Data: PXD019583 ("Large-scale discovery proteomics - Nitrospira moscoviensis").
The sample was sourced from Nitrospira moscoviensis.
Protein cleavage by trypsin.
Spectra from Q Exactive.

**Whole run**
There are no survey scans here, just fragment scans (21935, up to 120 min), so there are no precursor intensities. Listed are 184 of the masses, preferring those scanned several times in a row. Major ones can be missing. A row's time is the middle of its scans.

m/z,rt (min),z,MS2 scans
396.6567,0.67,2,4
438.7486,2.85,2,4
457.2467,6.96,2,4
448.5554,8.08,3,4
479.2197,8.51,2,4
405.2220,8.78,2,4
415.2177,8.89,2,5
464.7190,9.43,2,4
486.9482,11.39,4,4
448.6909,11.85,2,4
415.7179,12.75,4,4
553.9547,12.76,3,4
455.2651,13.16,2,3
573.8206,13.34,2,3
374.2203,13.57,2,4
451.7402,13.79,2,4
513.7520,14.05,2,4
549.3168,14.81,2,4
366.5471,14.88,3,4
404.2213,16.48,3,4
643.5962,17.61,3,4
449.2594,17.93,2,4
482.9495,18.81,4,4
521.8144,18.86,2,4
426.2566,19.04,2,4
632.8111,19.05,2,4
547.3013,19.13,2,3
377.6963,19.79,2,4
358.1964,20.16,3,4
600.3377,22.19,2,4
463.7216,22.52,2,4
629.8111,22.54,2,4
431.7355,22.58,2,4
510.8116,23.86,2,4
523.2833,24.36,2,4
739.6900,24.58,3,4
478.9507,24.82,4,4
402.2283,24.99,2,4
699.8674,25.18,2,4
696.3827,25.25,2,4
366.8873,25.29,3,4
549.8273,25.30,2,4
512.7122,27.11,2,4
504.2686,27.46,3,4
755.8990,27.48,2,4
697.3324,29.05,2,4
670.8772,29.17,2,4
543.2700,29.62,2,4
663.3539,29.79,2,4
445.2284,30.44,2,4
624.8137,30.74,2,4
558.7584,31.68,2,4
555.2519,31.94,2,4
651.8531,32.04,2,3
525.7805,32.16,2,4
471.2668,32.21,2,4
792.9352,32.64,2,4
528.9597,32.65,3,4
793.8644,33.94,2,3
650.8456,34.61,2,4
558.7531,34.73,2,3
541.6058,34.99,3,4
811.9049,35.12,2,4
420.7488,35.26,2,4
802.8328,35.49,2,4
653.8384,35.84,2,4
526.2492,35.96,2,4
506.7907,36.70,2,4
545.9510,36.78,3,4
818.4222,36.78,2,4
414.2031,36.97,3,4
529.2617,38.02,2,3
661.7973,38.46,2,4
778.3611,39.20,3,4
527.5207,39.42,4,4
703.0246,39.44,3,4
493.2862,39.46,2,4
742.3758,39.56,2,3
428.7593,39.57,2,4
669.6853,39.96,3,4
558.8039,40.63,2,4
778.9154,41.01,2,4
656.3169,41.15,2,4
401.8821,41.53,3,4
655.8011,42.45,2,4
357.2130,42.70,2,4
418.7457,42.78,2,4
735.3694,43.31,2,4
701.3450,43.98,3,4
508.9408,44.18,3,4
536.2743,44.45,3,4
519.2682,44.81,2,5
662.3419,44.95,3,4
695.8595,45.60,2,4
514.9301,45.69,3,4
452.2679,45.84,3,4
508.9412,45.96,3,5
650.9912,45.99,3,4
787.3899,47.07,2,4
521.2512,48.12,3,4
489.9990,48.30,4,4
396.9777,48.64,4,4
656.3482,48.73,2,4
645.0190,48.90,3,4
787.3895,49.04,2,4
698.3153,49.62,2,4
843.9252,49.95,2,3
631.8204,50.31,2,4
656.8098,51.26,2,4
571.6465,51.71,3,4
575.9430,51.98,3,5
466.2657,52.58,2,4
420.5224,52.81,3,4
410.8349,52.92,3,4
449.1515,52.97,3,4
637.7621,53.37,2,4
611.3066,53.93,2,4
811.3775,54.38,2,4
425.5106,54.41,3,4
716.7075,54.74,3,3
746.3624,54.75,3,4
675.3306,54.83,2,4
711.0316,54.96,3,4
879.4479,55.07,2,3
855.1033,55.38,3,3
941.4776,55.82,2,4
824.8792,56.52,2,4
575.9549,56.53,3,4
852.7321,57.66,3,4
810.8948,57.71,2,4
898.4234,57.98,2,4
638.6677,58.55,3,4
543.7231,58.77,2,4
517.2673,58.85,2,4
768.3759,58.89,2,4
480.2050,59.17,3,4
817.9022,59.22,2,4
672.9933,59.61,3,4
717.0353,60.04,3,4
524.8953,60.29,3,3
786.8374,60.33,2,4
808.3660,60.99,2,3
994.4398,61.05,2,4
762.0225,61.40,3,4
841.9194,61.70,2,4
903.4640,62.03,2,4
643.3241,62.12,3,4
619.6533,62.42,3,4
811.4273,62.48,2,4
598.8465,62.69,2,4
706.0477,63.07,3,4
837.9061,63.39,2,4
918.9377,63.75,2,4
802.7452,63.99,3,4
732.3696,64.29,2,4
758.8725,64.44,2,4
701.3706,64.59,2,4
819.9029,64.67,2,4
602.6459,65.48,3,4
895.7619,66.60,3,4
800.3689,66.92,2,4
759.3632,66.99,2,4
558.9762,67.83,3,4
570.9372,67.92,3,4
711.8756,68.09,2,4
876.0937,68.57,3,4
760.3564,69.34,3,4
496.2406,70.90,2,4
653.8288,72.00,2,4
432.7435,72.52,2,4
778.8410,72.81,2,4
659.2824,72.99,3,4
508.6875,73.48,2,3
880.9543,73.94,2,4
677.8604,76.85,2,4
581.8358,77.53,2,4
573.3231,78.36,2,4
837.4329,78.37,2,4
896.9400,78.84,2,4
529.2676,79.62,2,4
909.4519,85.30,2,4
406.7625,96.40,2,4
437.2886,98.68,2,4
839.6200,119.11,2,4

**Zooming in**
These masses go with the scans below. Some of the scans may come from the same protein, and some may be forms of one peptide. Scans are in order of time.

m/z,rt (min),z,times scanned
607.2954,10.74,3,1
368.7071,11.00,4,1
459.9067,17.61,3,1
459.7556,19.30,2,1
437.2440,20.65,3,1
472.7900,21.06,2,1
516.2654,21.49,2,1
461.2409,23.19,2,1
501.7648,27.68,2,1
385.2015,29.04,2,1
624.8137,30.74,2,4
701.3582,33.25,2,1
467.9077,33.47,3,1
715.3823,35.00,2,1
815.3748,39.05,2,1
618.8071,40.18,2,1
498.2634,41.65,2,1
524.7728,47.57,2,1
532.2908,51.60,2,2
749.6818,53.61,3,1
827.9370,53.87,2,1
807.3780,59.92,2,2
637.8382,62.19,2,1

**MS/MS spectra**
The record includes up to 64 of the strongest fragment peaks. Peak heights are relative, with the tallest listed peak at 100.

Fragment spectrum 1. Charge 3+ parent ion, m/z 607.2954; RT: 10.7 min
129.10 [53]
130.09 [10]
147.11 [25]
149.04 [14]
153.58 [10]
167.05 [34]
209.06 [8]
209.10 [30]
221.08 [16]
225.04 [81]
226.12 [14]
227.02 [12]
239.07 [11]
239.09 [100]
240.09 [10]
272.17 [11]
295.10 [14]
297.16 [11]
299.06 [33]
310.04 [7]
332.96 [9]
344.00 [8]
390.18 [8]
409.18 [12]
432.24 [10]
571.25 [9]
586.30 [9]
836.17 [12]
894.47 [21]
Fragment matches: 147.11 is y1 +K; 432.24 is y4 +EGV; 894.47 is y8; 209.10 is b2 +HA; 409.18 is b4 +EA; 129.10 is y1-H2O; 130.09 is y1-NH3
Top candidate: HAEAAGM[+15.9949]KNPHLDEGVK
Chance of being right: 0.90
From: Metal-binding protein SmbP (smbP, A0A0K2GGB0)

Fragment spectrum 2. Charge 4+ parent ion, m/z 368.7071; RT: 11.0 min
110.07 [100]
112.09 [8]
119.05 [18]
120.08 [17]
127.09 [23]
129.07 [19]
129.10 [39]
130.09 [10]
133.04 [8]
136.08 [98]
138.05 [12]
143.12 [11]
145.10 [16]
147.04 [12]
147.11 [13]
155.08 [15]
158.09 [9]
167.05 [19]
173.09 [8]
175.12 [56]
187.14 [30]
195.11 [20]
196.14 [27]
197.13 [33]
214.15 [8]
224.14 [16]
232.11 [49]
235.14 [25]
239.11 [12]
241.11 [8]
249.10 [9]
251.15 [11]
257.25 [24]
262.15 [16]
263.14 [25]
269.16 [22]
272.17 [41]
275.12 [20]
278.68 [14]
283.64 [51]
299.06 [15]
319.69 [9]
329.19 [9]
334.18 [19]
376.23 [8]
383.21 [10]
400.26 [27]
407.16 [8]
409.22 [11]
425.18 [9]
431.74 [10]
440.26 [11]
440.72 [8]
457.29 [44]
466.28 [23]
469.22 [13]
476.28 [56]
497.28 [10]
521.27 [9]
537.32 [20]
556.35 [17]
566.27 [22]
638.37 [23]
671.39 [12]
Fragment matches: 147.11 is y1 +K; 400.26 is y3 +RP; 457.29 is y4 +G; 556.35 is y5 +V; 278.68 is y5++; 671.39 is y6 +D; 129.10 is y1-H2O; 130.09 is y1-NH3; 440.26 is y4-NH3; 224.14 is b2-H2O; 214.15 is a2; 110.07 is imm. H; 112.09 is imm. R-NH3
Top candidate: QIIHHTADVGRPK
Chance of being right: 0.90
From: Molybdopterin-synthase adenylyltransferase (thiF, A0A0K2GCY6)

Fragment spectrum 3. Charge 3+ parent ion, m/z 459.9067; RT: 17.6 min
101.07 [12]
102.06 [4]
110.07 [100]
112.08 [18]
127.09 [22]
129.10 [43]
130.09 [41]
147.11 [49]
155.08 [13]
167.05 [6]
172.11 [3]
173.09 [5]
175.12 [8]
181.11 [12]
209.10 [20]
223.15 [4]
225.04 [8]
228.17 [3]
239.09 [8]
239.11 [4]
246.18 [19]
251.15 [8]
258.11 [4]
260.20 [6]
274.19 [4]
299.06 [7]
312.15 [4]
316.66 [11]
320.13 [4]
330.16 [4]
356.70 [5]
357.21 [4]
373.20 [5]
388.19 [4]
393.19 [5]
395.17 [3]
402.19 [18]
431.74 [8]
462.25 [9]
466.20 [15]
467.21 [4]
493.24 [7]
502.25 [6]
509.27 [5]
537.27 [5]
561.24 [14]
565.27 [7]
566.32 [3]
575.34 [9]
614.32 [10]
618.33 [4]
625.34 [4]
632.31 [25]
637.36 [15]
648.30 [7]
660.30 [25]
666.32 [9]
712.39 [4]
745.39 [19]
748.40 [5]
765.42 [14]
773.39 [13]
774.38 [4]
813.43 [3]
Fragment matches: 147.11 is y1 +K; 246.18 is y2 +V; 462.25 is y4 +SE; 575.34 is y5 +L; 712.39 is y6 +H; 356.70 is y6++; 209.10 is b2 +HA; 395.17 is b4 +EG; 466.20 is b5 +A; 565.27 is b6 +V; 666.32 is b7 +T; 402.19 is b8++ +H; 502.25 is b10++ +LS; 129.10 is y1-H2O; 130.09 is y1-NH3; 228.17 is y2-H2O; 357.21 is y3-H2O; 320.13 is b3-H2O; 648.30 is b7-H2O; 393.19 is b8-H2O++; 493.24 is b10-H2O++; 181.11 is a2; 537.27 is a6; 223.15 is internal HL-CO; 239.11 is internal TH; 251.15 is internal HL; 258.11 is internal AEG; 312.15 is internal LSE-H2O; 330.16 is internal LSE; 102.06 is imm. E; 110.07 is imm. H
Top candidate: HAEGAVTHLSEVK
Chance of being right: 0.99
From: Metal-binding protein SmbP (smbP, A0A0K2GGB0)

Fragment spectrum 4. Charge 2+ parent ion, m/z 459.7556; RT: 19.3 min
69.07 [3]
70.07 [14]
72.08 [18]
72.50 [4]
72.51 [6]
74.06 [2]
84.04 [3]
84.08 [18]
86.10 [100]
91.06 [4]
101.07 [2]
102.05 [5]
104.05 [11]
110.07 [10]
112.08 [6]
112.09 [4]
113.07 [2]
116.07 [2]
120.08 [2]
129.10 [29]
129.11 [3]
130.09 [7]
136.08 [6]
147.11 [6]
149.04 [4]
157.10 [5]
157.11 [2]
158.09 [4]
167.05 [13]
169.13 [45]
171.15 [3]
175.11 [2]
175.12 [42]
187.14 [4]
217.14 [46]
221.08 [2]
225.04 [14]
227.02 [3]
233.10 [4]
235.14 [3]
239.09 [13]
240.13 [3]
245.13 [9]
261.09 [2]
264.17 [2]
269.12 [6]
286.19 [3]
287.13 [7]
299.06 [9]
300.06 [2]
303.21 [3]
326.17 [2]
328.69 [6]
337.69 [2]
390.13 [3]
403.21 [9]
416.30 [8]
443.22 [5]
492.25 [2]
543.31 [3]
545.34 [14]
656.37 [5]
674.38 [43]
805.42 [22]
Fragment matches: 175.12 is y1 +R; 303.21 is y2 +K; 416.30 is y3 +L; 545.34 is y4 +E; 674.38 is y5 +E; 337.69 is y5++; 805.42 is y6 +M; 403.21 is y6++; 245.13 is b2 +IM; 157.11 is y1-H2O; 158.09 is y1-NH3; 286.19 is y2-NH3; 264.17 is y4-H2O++; 656.37 is y5-H2O; 328.69 is y5-H2O++; 217.14 is a2; 233.10 is internal ME-CO; 261.09 is internal ME; 390.13 is internal MEE; 84.04 is imm. E-H2O; 84.08 is imm. K-NH3; 86.10 is imm. L/I; 102.05 is imm. E; 104.05 is imm. M; 112.09 is imm. R-NH3
Top candidate: IMEELKR
Chance of being right: 0.99
From: sulfate adenylyltransferase (cysNC, A0A0K2G723)

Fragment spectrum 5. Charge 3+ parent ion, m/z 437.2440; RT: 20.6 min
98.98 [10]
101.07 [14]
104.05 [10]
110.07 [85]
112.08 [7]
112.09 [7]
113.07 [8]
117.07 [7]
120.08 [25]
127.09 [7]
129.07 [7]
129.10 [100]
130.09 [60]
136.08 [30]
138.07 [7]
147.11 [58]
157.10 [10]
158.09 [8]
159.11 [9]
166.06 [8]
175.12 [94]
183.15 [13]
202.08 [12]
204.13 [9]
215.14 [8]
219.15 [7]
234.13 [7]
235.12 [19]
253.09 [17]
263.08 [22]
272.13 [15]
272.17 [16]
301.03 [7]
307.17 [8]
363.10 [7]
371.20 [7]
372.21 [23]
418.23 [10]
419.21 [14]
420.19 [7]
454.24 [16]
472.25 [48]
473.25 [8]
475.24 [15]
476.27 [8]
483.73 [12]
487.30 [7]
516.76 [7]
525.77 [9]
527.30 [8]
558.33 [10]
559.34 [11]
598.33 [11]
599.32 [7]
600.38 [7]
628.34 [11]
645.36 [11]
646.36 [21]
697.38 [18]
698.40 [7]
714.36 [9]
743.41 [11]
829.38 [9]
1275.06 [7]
Fragment matches: 147.11 is y1 +K; 476.27 is y4 +DTL; 307.17 is y5++ +H; 527.30 is b4; 598.33 is b5 +A; 697.38 is b6 +V; 475.24 is b8++ +HD; 525.77 is b9++ +T; 129.10 is y1-H2O; 130.09 is y1-NH3; 127.09 is b2-NH3++; 516.76 is b9-H2O++; 101.07 is imm. Q; 110.07 is imm. H; 112.09 is imm. R-NH3
Top candidate: RIEQAVHDTLK
Chance of being right: 0.95
From: 3-oxoacyl-[acyl-carrier-protein] synthase 3 (fabH, A0A0K2G958)

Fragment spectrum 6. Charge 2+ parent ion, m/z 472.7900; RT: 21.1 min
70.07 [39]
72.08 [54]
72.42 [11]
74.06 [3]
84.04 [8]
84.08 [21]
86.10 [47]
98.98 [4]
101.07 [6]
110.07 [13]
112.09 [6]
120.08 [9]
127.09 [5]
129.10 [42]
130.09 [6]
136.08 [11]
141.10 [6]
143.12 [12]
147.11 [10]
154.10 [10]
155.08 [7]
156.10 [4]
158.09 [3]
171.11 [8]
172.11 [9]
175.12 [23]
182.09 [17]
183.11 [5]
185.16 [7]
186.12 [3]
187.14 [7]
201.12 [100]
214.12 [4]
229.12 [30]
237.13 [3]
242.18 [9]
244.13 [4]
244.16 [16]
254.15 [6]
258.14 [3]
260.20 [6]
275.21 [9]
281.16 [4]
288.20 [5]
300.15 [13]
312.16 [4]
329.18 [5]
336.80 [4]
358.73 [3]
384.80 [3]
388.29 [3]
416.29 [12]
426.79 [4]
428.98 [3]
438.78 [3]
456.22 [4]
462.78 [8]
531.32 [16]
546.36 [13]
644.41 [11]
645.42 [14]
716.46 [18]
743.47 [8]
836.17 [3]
Fragment matches: 147.11 is y1 +K; 275.21 is y2 +K; 388.29 is y3 +L; 546.36 is y5 +GT; 645.42 is y6 +V; 716.46 is y7 +A; 358.73 is y7++; 229.12 is b2 +DI; 300.15 is b3 +A; 129.10 is y1-H2O; 130.09 is y1-NH3; 201.12 is a2; 143.12 is internal AV-CO; 171.11 is internal AV; 242.18 is internal LK; 258.14 is internal VGT; 329.18 is internal AVGT; 72.08 is imm. V; 74.06 is imm. T; 84.08 is imm. K-NH3; 86.10 is imm. L/I
Top candidate: DIAVGTLKK
Chance of being right: 0.99
From: HEAT repeat domain-containing protein (NITMOv2_4497, A0A0K2GIV6)

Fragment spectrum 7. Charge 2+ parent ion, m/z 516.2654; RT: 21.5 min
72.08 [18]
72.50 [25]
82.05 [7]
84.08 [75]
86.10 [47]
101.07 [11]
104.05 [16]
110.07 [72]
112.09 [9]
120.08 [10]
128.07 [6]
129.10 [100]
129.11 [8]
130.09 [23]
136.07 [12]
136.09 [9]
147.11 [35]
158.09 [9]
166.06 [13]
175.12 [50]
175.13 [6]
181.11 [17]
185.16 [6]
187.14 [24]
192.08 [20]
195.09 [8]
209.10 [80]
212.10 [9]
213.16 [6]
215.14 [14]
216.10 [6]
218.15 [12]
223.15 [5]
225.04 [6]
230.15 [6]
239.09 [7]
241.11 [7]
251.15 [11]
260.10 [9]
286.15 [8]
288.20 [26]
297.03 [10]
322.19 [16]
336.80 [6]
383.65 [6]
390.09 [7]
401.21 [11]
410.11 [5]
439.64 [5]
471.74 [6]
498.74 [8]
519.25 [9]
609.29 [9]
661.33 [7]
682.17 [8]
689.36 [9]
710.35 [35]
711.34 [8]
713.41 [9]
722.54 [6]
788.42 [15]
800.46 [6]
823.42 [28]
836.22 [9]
Fragment matches: 175.12 is y1 +R; 609.29 is y5; 710.35 is y6 +T; 823.42 is y7 +L; 209.10 is b2 +AH; 322.19 is b3 +L; 158.09 is y1-NH3; 286.15 is y2-H2O; 471.74 is y8-H2O++; 181.11 is a2; 86.10 is imm. L/I; 110.07 is imm. H; 112.09 is imm. R-NH3; 120.08 is imm. F; 129.11 is imm. R
Top candidate: AHLTASFER
Chance of being right: 0.98
From: Pup deamidase/depupylase (dop, A0A0K2G8D5)

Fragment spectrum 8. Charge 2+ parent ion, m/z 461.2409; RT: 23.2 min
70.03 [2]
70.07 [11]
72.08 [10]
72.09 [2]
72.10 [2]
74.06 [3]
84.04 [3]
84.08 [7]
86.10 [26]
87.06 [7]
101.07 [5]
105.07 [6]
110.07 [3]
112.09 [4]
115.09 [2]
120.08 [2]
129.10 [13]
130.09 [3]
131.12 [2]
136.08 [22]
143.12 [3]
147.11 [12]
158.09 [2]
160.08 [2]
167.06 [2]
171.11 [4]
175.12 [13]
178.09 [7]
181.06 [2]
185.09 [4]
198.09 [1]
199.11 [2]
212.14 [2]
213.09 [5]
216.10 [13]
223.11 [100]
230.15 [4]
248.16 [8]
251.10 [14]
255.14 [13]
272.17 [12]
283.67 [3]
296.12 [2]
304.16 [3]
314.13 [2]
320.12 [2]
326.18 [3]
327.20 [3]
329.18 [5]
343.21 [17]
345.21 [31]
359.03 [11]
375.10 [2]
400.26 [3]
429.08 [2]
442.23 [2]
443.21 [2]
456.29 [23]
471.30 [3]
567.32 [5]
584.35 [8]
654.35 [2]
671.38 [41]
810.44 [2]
Fragment matches: 175.12 is y1 +R; 272.17 is y2 +P; 343.21 is y3 +A; 456.29 is y4 +L; 584.35 is y5 +Q; 671.38 is y6 +S; 251.10 is b2 +SY; 158.09 is y1-NH3; 255.14 is y2-NH3; 326.18 is y3-NH3; 567.32 is y5-NH3; 654.35 is y6-NH3; 320.12 is b3-H2O; 223.11 is a2; 198.09 is internal SQ-H2O; 216.10 is internal SQ; 329.18 is internal SQL; 70.07 is imm. P; 84.04 is imm. Q-NH3; 86.10 is imm. L/I; 101.07 is imm. Q; 112.09 is imm. R-NH3; 136.08 is imm. Y
Top candidate: SYSQLAPR
Chance of being right: 0.99
From: TniQ domain-containing protein (NITMOv2_0117, A0A0K2G7H6)

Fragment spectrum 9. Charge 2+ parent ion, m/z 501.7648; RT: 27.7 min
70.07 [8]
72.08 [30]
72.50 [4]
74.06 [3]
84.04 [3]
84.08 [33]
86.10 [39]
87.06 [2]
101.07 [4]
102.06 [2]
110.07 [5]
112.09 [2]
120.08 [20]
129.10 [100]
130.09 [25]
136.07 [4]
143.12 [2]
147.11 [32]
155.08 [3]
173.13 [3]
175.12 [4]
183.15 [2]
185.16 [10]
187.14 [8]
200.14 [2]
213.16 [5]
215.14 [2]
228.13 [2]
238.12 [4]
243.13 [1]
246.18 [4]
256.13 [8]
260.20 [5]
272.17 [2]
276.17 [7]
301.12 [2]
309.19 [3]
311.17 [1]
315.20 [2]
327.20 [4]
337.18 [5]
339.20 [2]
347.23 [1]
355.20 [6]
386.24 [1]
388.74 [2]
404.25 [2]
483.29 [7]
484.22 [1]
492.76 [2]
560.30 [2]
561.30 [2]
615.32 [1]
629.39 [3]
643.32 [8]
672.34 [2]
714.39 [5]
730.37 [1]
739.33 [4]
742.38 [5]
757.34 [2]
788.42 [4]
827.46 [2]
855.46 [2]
Fragment matches: 147.11 is y1 +K; 246.18 is y2 +V; 347.23 is y3 +T; 404.25 is y4 +G; 629.39 is y6 +KP; 315.20 is y6++; 388.74 is y7++ +F; 757.34 is b7; 129.10 is y1-H2O; 130.09 is y1-NH3; 386.24 is y4-H2O; 483.29 is y5-H2O; 484.22 is b4-H2O; 739.33 is b7-H2O; 84.04 is a1; 492.76 is prec-H2O++; 238.12 is internal PGT-H2O; 256.13 is internal PGT; 355.20 is internal PGTV; 70.07 is imm. P; 72.08 is imm. V; 74.06 is imm. T; 84.08 is imm. K-NH3; 101.07 is imm. Q; 120.08 is imm. F
Top candidate: [-17.0265]-QDFKPGTVK
Chance of being right: 0.99
From: Lipoprotein (NITMOv2_1259, A0A0K2GAQ7)

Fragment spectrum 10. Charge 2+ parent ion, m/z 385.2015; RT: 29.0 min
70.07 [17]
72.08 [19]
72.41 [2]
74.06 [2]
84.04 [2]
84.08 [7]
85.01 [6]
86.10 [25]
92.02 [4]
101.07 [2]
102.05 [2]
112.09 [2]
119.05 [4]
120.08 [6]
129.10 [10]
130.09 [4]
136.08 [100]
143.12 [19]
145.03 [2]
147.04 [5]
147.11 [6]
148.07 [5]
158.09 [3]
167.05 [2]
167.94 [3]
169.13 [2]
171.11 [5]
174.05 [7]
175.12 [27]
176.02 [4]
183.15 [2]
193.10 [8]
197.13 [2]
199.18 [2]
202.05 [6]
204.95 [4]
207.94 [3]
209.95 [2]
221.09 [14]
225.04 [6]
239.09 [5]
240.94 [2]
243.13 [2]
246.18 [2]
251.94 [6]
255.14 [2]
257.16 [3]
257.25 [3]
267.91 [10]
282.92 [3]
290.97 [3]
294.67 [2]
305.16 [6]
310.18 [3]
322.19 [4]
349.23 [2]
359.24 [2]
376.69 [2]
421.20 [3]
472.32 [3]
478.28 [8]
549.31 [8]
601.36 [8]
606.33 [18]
Fragment matches: 175.12 is y1 +R; 322.19 is y2 +F; 478.28 is y4 +GV; 549.31 is y5 +A; 606.33 is y6 +G; 221.09 is b2 +YG; 158.09 is y1-NH3; 305.16 is y2-NH3; 193.10 is a2; 376.69 is prec-NH3++; 72.08 is imm. V; 112.09 is imm. R-NH3; 120.08 is imm. F; 136.08 is imm. Y
Top candidate: YGAGVFR
Chance of being right: 0.98
From: NADH-quinone oxidoreductase subunit B (nuoB, A0A0K2G6K9)

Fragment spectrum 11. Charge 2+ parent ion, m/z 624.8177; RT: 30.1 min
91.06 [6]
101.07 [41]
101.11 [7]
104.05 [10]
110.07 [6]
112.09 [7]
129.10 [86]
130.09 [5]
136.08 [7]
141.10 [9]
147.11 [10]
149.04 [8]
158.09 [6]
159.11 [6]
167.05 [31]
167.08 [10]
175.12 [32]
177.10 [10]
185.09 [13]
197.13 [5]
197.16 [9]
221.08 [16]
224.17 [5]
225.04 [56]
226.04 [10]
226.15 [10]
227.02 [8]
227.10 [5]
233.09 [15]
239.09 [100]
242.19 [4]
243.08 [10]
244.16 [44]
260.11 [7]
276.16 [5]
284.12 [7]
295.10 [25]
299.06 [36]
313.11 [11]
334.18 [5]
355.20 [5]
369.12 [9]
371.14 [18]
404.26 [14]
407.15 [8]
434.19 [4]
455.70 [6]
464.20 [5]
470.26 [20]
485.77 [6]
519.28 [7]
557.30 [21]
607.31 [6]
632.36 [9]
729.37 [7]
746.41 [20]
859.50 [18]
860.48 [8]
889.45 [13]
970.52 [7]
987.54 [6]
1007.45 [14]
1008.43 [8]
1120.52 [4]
Fragment matches: 147.11 is y1 +K; 244.16 is y2 +P; 470.26 is y4 +PE; 1007.45 is y8; 1120.52 is y9 +I; 242.19 is b2 +KI; 129.10 is y1-H2O; 130.09 is y1-NH3; 226.15 is y2-H2O; 355.20 is y3-H2O; 224.17 is b2-H2O; 101.11 is a1; 101.07 is imm. Q; 104.05 is imm. M; 136.08 is imm. Y
Top candidate: KIYDQMPEPK
Chance of being right: 0.90
From: NADH-quinone oxidoreductase subunit B (nuoB, A0A0K2G6K9)

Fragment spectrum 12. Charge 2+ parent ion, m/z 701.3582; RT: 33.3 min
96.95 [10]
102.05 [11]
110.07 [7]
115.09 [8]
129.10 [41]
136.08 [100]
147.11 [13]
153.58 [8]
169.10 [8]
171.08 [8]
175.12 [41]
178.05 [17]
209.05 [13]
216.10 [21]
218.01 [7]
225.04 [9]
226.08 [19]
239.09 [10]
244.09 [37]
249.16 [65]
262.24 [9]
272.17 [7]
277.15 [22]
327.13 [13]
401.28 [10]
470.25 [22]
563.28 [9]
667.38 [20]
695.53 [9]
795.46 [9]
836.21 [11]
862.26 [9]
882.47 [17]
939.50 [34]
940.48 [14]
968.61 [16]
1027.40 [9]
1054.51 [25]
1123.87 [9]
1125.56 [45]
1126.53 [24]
Fragment matches: 175.12 is y1 +R; 401.28 is y3 +LI; 667.38 is y5 +HE; 795.46 is y6 +Q; 882.47 is y7 +S; 939.50 is y8 +G; 470.25 is y8++; 1054.51 is y9 +D; 1125.56 is y10 +A; 563.28 is y10++; 277.15 is b2 +LY; 249.16 is a2; 216.10 is internal SQ; 244.09 is internal ADG; 102.05 is imm. E; 110.07 is imm. H; 136.08 is imm. Y
Top candidate: LYADGSQHELIR
Chance of being right: 0.99
From: 3-oxoacyl-[acyl-carrier-protein] synthase 3 (fabH, A0A0K2G958)

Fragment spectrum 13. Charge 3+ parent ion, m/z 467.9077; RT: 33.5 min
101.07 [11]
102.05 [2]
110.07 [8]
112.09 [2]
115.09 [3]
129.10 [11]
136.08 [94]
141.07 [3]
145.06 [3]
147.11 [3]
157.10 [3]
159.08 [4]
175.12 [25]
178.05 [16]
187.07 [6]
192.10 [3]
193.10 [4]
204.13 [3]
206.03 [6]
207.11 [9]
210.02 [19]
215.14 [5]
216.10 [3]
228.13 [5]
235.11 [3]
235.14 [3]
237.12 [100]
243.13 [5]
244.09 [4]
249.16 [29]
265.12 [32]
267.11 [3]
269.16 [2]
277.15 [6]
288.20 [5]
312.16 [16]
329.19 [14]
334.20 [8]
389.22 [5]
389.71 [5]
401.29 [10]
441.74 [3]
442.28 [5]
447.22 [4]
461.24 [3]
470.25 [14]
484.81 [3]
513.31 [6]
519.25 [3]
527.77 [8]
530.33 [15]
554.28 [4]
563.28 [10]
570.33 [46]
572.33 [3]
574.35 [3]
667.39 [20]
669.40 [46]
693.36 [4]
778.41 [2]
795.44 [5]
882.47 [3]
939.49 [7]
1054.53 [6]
Same neutral mass as scan 12, at another charge and at about the same time. The peaks in common include scan 12's y3, y5, y6, y7, y8, y8++, y9 and y10++.
Fragment matches: 175.12 is y1 +R; 288.20 is y2 +I; 401.29 is y3 +L; 530.33 is y4 +E; 667.39 is y5 +H; 334.20 is y5++; 795.44 is y6 +Q; 882.47 is y7 +S; 441.74 is y7++; 939.49 is y8 +G; 470.25 is y8++; 1054.53 is y9 +D; 527.77 is y9++; 563.28 is y10++ +A; 277.15 is b2 +LY; 778.41 is y6-NH3; 389.22 is y6-H2O++; 389.71 is y6-NH3++; 461.24 is y8-H2O++; 519.25 is y9-NH3++; 554.28 is y10-H2O++; 249.16 is a2; 145.06 is internal GS; 159.08 is internal AD-CO; 187.07 is internal AD; 207.11 is internal YA-CO; 215.14 is internal EL-CO; 216.10 is internal SQ; 235.11 is internal YA; 243.13 is internal EL; 244.09 is internal ADG; 267.11 is internal HE; 101.07 is imm. Q; 102.05 is imm. E; 110.07 is imm. H; 112.09 is imm. R-NH3; 136.08 is imm. Y
Top candidate: LYADGSQHELIR
Chance of being right: 0.99
From: 3-oxoacyl-[acyl-carrier-protein] synthase 3 (fabH, A0A0K2G958)

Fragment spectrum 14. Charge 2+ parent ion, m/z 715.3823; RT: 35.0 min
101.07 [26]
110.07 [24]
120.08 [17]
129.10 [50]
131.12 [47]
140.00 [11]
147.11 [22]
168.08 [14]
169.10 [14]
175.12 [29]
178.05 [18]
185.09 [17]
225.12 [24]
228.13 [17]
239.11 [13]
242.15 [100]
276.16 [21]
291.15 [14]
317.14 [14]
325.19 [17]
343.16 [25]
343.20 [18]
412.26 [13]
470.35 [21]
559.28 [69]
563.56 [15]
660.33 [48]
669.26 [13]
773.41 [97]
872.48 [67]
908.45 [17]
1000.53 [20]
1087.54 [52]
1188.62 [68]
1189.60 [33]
Fragment matches: 175.12 is y1 +R; 276.16 is y2 +T; 559.28 is y5 +PGE; 660.33 is y6 +T; 773.41 is y7 +I; 872.48 is y8 +V; 1000.53 is y9 +Q; 1188.62 is y11 +TS; 242.15 is b2 +LQ; 343.20 is b3 +T; 225.12 is b2-NH3; 325.19 is b3-H2O; 228.13 is internal QV; 317.14 is internal QTS; 101.07 is imm. Q
Top candidate: LQTSQVITPGETR
Chance of being right: 0.99
From: Uncharacterized protein (NITMOv2_0585, A0A0K2G7S2)

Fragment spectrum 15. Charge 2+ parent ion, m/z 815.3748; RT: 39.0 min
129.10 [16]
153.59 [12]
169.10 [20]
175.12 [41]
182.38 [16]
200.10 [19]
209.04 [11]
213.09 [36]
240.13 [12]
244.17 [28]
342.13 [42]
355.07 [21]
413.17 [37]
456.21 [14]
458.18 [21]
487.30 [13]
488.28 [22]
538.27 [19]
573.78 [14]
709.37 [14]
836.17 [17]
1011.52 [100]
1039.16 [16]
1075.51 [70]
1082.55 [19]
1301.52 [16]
Fragment matches: 175.12 is y1 +R; 487.30 is y5; 1075.51 is y11; 538.27 is y11++; 573.78 is y12++ +A; 240.13 is b3 +AAP; 1011.52 is y11-CH4SO; 1082.55 is y12-CH4SO; 200.10 is internal AAG; 342.13 is internal PDE; 413.17 is internal APDE
Top candidate: AAPDEAPSDM[+15.9949]AAAAGLR
Chance of being right: 0.90
From: 3-oxoacyl-[acyl-carrier-protein] synthase 3 (fabH, A0A0K2G958)

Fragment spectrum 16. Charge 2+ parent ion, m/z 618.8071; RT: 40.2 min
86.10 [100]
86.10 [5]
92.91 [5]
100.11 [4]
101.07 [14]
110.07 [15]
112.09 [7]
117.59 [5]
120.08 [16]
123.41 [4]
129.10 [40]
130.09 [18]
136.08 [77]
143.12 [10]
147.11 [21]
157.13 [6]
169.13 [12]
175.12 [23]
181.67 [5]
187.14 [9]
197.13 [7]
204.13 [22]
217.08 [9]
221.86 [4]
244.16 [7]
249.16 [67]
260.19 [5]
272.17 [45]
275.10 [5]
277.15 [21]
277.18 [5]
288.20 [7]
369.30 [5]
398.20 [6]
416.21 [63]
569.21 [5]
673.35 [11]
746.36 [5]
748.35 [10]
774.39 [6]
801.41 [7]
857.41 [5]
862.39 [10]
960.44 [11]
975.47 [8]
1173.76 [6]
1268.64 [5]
Fragment matches: 147.11 is y1 +K; 204.13 is y2 +G; 416.21 is y4 +PD; 673.35 is y7 +GSL; 774.39 is y8 +T; 960.44 is y10 +AD; 277.15 is b2 +LY; 129.10 is y1-H2O; 130.09 is y1-NH3; 398.20 is y4-H2O; 249.16 is a2; 217.08 is internal DT; 86.10 is imm. L/I; 136.08 is imm. Y
Top candidate: LYADTGSLPDGK
Chance of being right: 0.99
From: sulfate adenylyltransferase (cysNC, A0A0K2G723)

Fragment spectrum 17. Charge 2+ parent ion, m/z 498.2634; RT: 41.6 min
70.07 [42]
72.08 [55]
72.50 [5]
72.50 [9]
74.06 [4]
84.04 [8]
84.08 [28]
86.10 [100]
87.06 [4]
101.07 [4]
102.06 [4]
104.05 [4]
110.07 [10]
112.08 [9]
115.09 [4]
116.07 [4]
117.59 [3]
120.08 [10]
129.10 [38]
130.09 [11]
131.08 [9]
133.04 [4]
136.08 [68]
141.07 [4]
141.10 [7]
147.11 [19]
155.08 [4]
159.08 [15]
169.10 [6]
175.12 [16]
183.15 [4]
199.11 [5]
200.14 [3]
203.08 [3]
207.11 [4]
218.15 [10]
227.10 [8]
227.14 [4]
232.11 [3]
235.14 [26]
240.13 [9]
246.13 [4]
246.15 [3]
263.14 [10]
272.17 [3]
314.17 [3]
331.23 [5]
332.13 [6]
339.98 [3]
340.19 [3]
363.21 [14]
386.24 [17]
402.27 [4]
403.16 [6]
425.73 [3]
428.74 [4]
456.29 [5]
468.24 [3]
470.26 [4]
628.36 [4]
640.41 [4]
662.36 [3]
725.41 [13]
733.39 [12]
Fragment matches: 147.11 is y1 +K; 218.15 is y2 +A; 331.23 is y3 +L; 402.27 is y4 +A; 662.36 is y6 +ME; 733.39 is y7 +A; 263.14 is b2 +VY; 129.10 is y1-H2O; 130.09 is y1-NH3; 200.14 is y2-H2O; 235.14 is a2; 203.08 is internal AM; 332.13 is internal AME; 403.16 is internal AMEA; 72.08 is imm. V; 84.04 is imm. E-H2O; 84.08 is imm. K-NH3; 86.10 is imm. L/I; 102.06 is imm. E; 104.05 is imm. M; 136.08 is imm. Y
Top candidate: VYAMEALAK
Chance of being right: 0.99
From: HEAT repeat domain-containing protein (NITMOv2_4497, A0A0K2GIV6)

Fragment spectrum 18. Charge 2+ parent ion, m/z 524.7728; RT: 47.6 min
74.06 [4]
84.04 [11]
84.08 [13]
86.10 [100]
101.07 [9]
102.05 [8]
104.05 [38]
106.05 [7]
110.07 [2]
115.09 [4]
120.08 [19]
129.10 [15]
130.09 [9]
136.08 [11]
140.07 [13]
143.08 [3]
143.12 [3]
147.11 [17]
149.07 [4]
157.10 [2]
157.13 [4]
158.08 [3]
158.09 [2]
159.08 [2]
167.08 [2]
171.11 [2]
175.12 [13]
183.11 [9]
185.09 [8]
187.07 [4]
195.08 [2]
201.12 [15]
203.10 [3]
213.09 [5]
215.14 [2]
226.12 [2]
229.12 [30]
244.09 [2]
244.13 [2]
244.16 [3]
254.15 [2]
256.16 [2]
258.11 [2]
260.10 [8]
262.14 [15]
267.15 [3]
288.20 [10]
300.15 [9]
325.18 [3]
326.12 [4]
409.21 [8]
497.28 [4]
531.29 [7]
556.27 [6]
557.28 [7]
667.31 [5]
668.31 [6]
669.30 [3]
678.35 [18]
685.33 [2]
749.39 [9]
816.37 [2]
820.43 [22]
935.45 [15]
Fragment matches: 175.12 is y1 +R; 288.20 is y2 +L; 531.29 is y4 +NE; 678.35 is y5 +F; 749.39 is y6 +A; 820.43 is y7 +A; 935.45 is y8 +D; 229.12 is b2 +ID; 300.15 is b3 +A; 158.09 is y1-NH3; 201.12 is a2; 115.09 is internal AA-CO; 143.08 is internal AA; 159.08 is internal DA-CO; 187.07 is internal DA; 244.09 is internal NE; 258.11 is internal DAA; 84.04 is imm. E-H2O; 86.10 is imm. L/I; 102.05 is imm. E; 120.08 is imm. F
Top candidate: IDAAFNELR
Chance of being right: 0.99
From: HEAT repeat domain-containing protein (NITMOv2_4497, A0A0K2GIV6)

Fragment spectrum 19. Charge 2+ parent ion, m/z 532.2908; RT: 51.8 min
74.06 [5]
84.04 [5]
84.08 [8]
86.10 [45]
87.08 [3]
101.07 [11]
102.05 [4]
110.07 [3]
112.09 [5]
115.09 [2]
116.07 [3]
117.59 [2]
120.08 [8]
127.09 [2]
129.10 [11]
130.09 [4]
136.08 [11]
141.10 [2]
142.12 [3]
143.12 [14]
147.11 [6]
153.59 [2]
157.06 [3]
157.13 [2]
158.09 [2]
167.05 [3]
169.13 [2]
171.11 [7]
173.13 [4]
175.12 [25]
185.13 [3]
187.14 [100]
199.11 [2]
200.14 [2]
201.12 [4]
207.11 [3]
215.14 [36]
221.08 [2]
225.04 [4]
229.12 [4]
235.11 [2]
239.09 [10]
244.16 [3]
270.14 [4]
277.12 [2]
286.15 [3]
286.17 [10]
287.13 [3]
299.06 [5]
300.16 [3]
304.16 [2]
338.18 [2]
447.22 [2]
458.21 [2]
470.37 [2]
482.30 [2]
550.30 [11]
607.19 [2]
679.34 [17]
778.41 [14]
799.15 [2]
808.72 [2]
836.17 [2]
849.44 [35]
Fragment matches: 175.12 is y1 +R; 304.16 is y2 +E; 550.30 is y4 +FV; 679.34 is y5 +E; 778.41 is y6 +V; 849.44 is y7 +A; 215.14 is b2 +TL; 286.17 is b3 +A; 158.09 is y1-NH3; 287.13 is y2-NH3; 74.06 is a1; 187.14 is a2; 143.12 is internal AV-CO; 157.13 is internal LA-CO; 171.11 is internal AV; 185.13 is internal LA; 201.12 is internal VE-CO; 229.12 is internal VE; 277.12 is internal EF; 300.16 is internal AVE; 447.22 is internal AVEF; 84.04 is imm. E-H2O; 86.10 is imm. L/I; 102.05 is imm. E; 112.09 is imm. R-NH3; 120.08 is imm. F
Top candidate: TLAVEFVER
Chance of being right: 0.99
From: Riboflavin biosynthesis protein (ribF, A0A0K2GC60)

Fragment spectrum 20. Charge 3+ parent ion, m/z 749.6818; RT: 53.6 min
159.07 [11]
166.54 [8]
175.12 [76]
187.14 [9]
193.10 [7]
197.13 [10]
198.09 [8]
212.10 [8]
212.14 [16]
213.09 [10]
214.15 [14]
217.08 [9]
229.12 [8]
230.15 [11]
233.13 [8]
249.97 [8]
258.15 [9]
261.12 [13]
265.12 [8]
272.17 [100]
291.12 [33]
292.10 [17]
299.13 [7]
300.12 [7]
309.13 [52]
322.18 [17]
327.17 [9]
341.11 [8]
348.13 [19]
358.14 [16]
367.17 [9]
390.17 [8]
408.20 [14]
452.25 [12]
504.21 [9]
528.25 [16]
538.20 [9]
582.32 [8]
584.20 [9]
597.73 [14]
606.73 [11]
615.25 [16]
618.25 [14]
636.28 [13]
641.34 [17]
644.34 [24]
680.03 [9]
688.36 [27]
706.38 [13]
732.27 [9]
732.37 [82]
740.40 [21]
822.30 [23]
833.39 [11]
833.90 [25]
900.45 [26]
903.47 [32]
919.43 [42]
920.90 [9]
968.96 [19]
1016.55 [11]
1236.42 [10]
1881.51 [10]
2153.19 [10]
Fragment matches: none made
Top candidate: no reliable match

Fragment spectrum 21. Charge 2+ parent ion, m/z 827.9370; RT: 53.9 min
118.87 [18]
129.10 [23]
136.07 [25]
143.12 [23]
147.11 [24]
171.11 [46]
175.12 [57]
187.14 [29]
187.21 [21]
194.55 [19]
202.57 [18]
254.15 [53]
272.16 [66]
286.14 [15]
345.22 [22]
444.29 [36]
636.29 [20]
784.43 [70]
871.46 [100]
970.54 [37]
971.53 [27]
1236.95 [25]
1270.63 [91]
Fragment matches: 175.12 is y1 +R; 345.22 is y3 +VA; 444.29 is y4 +V; 970.54 is y9; 1270.63 is y12 +GDQ; 171.11 is b2 +VA; 272.16 is b3 +T; 784.43 is b8; 871.46 is b9 +S; 254.15 is b3-H2O; 143.12 is a2; 286.14 is internal LGD
Top candidate: VATLGDQVSPQDVVAR
Chance of being right: 0.99
From: Pseudouridine synthase (NITMOv2_4296, A0A0K2GI77)

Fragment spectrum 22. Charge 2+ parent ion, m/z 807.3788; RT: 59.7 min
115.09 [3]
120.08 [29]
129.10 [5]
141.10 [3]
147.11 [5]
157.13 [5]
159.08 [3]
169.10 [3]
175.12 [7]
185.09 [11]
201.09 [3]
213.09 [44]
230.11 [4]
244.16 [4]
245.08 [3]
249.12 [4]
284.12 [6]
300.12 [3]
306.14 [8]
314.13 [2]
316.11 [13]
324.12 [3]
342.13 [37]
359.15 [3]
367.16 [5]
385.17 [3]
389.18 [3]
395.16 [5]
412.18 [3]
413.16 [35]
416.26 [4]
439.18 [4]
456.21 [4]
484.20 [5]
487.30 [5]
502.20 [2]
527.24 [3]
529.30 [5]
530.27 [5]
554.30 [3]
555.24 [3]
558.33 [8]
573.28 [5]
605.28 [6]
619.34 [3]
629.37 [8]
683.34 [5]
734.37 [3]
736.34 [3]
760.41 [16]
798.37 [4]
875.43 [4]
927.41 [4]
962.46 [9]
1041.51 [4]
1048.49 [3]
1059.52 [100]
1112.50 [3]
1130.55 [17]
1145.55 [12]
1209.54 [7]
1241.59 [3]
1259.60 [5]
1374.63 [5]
Relative to scan 15, this peptide measures about 15.99 Da lighter. The peaks in common include scan 15's y1 and y5. Moved by the same mass, divided by the ion's charge: scan 15's y11 to 1059.52, y11++ to 530.27.
Fragment matches: 175.12 is y1 +R; 416.26 is y4 +AGL; 487.30 is y5 +A; 558.33 is y6 +A; 629.37 is y7 +A; 760.41 is y8 +M; 875.43 is y9 +D; 962.46 is y10 +S; 1059.52 is y11 +P; 530.27 is y11++; 1130.55 is y12 +A; 1259.60 is y13 +E; 1374.63 is y14 +D; 736.34 is y15++ +P; 484.20 is b5; 555.24 is b6 +A; 1041.51 is y11-H2O; 1241.59 is y13-H2O; 115.09 is a2; 456.21 is a5; 527.24 is a6; 798.37 is prec-H2O++; 284.12 is internal APD; 300.12 is internal PSD; 316.11 is internal DEA; 324.12 is internal PDE-H2O; 342.13 is internal PDE; 385.17 is internal EAPS; 413.16 is internal APDE
Top candidate: AAPDEAPSDMAAAAGLR
Chance of being right: 0.99
From: 3-oxoacyl-[acyl-carrier-protein] synthase 3 (fabH, A0A0K2G958)

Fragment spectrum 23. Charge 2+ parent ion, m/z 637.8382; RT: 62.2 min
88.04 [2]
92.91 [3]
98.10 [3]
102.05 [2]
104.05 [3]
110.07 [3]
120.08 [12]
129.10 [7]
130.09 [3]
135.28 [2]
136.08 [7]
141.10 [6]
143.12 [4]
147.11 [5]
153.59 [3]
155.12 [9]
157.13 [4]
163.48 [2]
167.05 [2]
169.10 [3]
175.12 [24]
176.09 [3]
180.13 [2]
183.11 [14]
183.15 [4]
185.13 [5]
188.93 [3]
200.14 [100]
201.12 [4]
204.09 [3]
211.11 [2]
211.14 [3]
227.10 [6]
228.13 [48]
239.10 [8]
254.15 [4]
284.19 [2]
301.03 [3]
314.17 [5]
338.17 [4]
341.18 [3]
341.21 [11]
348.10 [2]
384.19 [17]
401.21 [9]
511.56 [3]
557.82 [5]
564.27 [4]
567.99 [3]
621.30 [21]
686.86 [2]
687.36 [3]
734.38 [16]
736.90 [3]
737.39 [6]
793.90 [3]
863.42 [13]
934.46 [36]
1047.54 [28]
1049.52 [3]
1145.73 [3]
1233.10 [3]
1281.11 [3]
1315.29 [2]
Fragment matches: 175.12 is y1 +R; 401.21 is y3 +PE; 564.27 is y4 +Y; 621.30 is y5 +G; 734.38 is y6 +I; 863.42 is y7 +E; 934.46 is y8 +A; 1047.54 is y9 +I; 228.13 is b2 +NI; 341.21 is b3 +I; 384.19 is y3-NH3; 211.11 is b2-NH3; 200.14 is a2; 157.13 is internal IA-CO; 185.13 is internal IA; 227.10 is internal PE; 314.17 is internal IAE; 102.05 is imm. E; 136.08 is imm. Y
Top candidate: NIIAEIGYPER
Chance of being right: 0.99
From: Pseudouridine synthase (NITMOv2_4296, A0A0K2GI77)

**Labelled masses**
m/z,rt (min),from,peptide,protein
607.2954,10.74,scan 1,HAEAAGM[+15.9949]KNPHLDEGVK,smbP
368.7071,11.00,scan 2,QIIHHTADVGRPK,thiF
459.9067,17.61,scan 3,HAEGAVTHLSEVK,smbP
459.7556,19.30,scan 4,IMEELKR,cysNC
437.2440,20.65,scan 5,RIEQAVHDTLK,fabH
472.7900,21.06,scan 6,DIAVGTLKK,HEAT repeat domain-containing protein (A0A0K2GIV6)
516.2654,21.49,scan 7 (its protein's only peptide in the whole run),AHLTASFER,dop (rests on one peptide)
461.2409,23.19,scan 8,SYSQLAPR,TniQ domain-containing protein (A0A0K2G7H6)
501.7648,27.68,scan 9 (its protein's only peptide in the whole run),[-17.0265]-QDFKPGTVK,Lipoprotein (A0A0K2GAQ7) (rests on one peptide)
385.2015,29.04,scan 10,YGAGVFR,nuoB
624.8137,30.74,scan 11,KIYDQMPEPK,nuoB
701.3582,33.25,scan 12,LYADGSQHELIR,fabH
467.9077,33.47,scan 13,LYADGSQHELIR,fabH
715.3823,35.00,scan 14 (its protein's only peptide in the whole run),LQTSQVITPGETR,Uncharacterized protein (A0A0K2G7S2) (rests on one peptide)
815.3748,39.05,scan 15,AAPDEAPSDM[+15.9949]AAAAGLR,fabH
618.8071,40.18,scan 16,LYADTGSLPDGK,cysNC
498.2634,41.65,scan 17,VYAMEALAK,HEAT repeat domain-containing protein (A0A0K2GIV6)
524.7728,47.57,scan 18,IDAAFNELR,HEAT repeat domain-containing protein (A0A0K2GIV6)
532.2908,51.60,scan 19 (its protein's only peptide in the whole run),TLAVEFVER,ribF (rests on one peptide)
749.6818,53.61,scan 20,no label,-
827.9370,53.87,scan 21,VATLGDQVSPQDVVAR,Pseudouridine synthase (A0A0K2GI77)
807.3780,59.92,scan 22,AAPDEAPSDMAAAAGLR,fabH
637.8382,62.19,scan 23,NIIAEIGYPER,Pseudouridine synthase (A0A0K2GI77)

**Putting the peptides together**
- Scans 1 and 3: 2 peptides of Metal-binding protein SmbP (smbP, A0A0K2GGB0). These scans cover residues 67-83 and 103-115 of its 115 residues.
- Scans 4 and 16: 2 peptides of sulfate adenylyltransferase (cysNC, A0A0K2G723). These scans cover residues 33-44 and 592-598 of its 616 residues.
- Scans 5, 12, 13, 15 and 22: 3 peptides of 3-oxoacyl-[acyl-carrier-protein] synthase 3 (fabH, A0A0K2G958). These scans cover residues 46-62, 185-196 and 232-242 of its 330 residues.
- Scans 6, 17 and 18: 3 peptides of HEAT repeat domain-containing protein (NITMOv2_4497, A0A0K2GIV6). These scans cover residues 176-184, 192-200 and 304-312 of its 365 residues.
- Scans 10 and 11: 2 peptides of NADH-quinone oxidoreductase subunit B (nuoB, A0A0K2G6K9). These scans cover residues 61-67 and 92-101 of its 175 residues.
- Scans 21 and 23: 2 peptides of Pseudouridine synthase (NITMOv2_4296, A0A0K2GI77). These scans cover residues 58-73 and 106-116 of its 257 residues.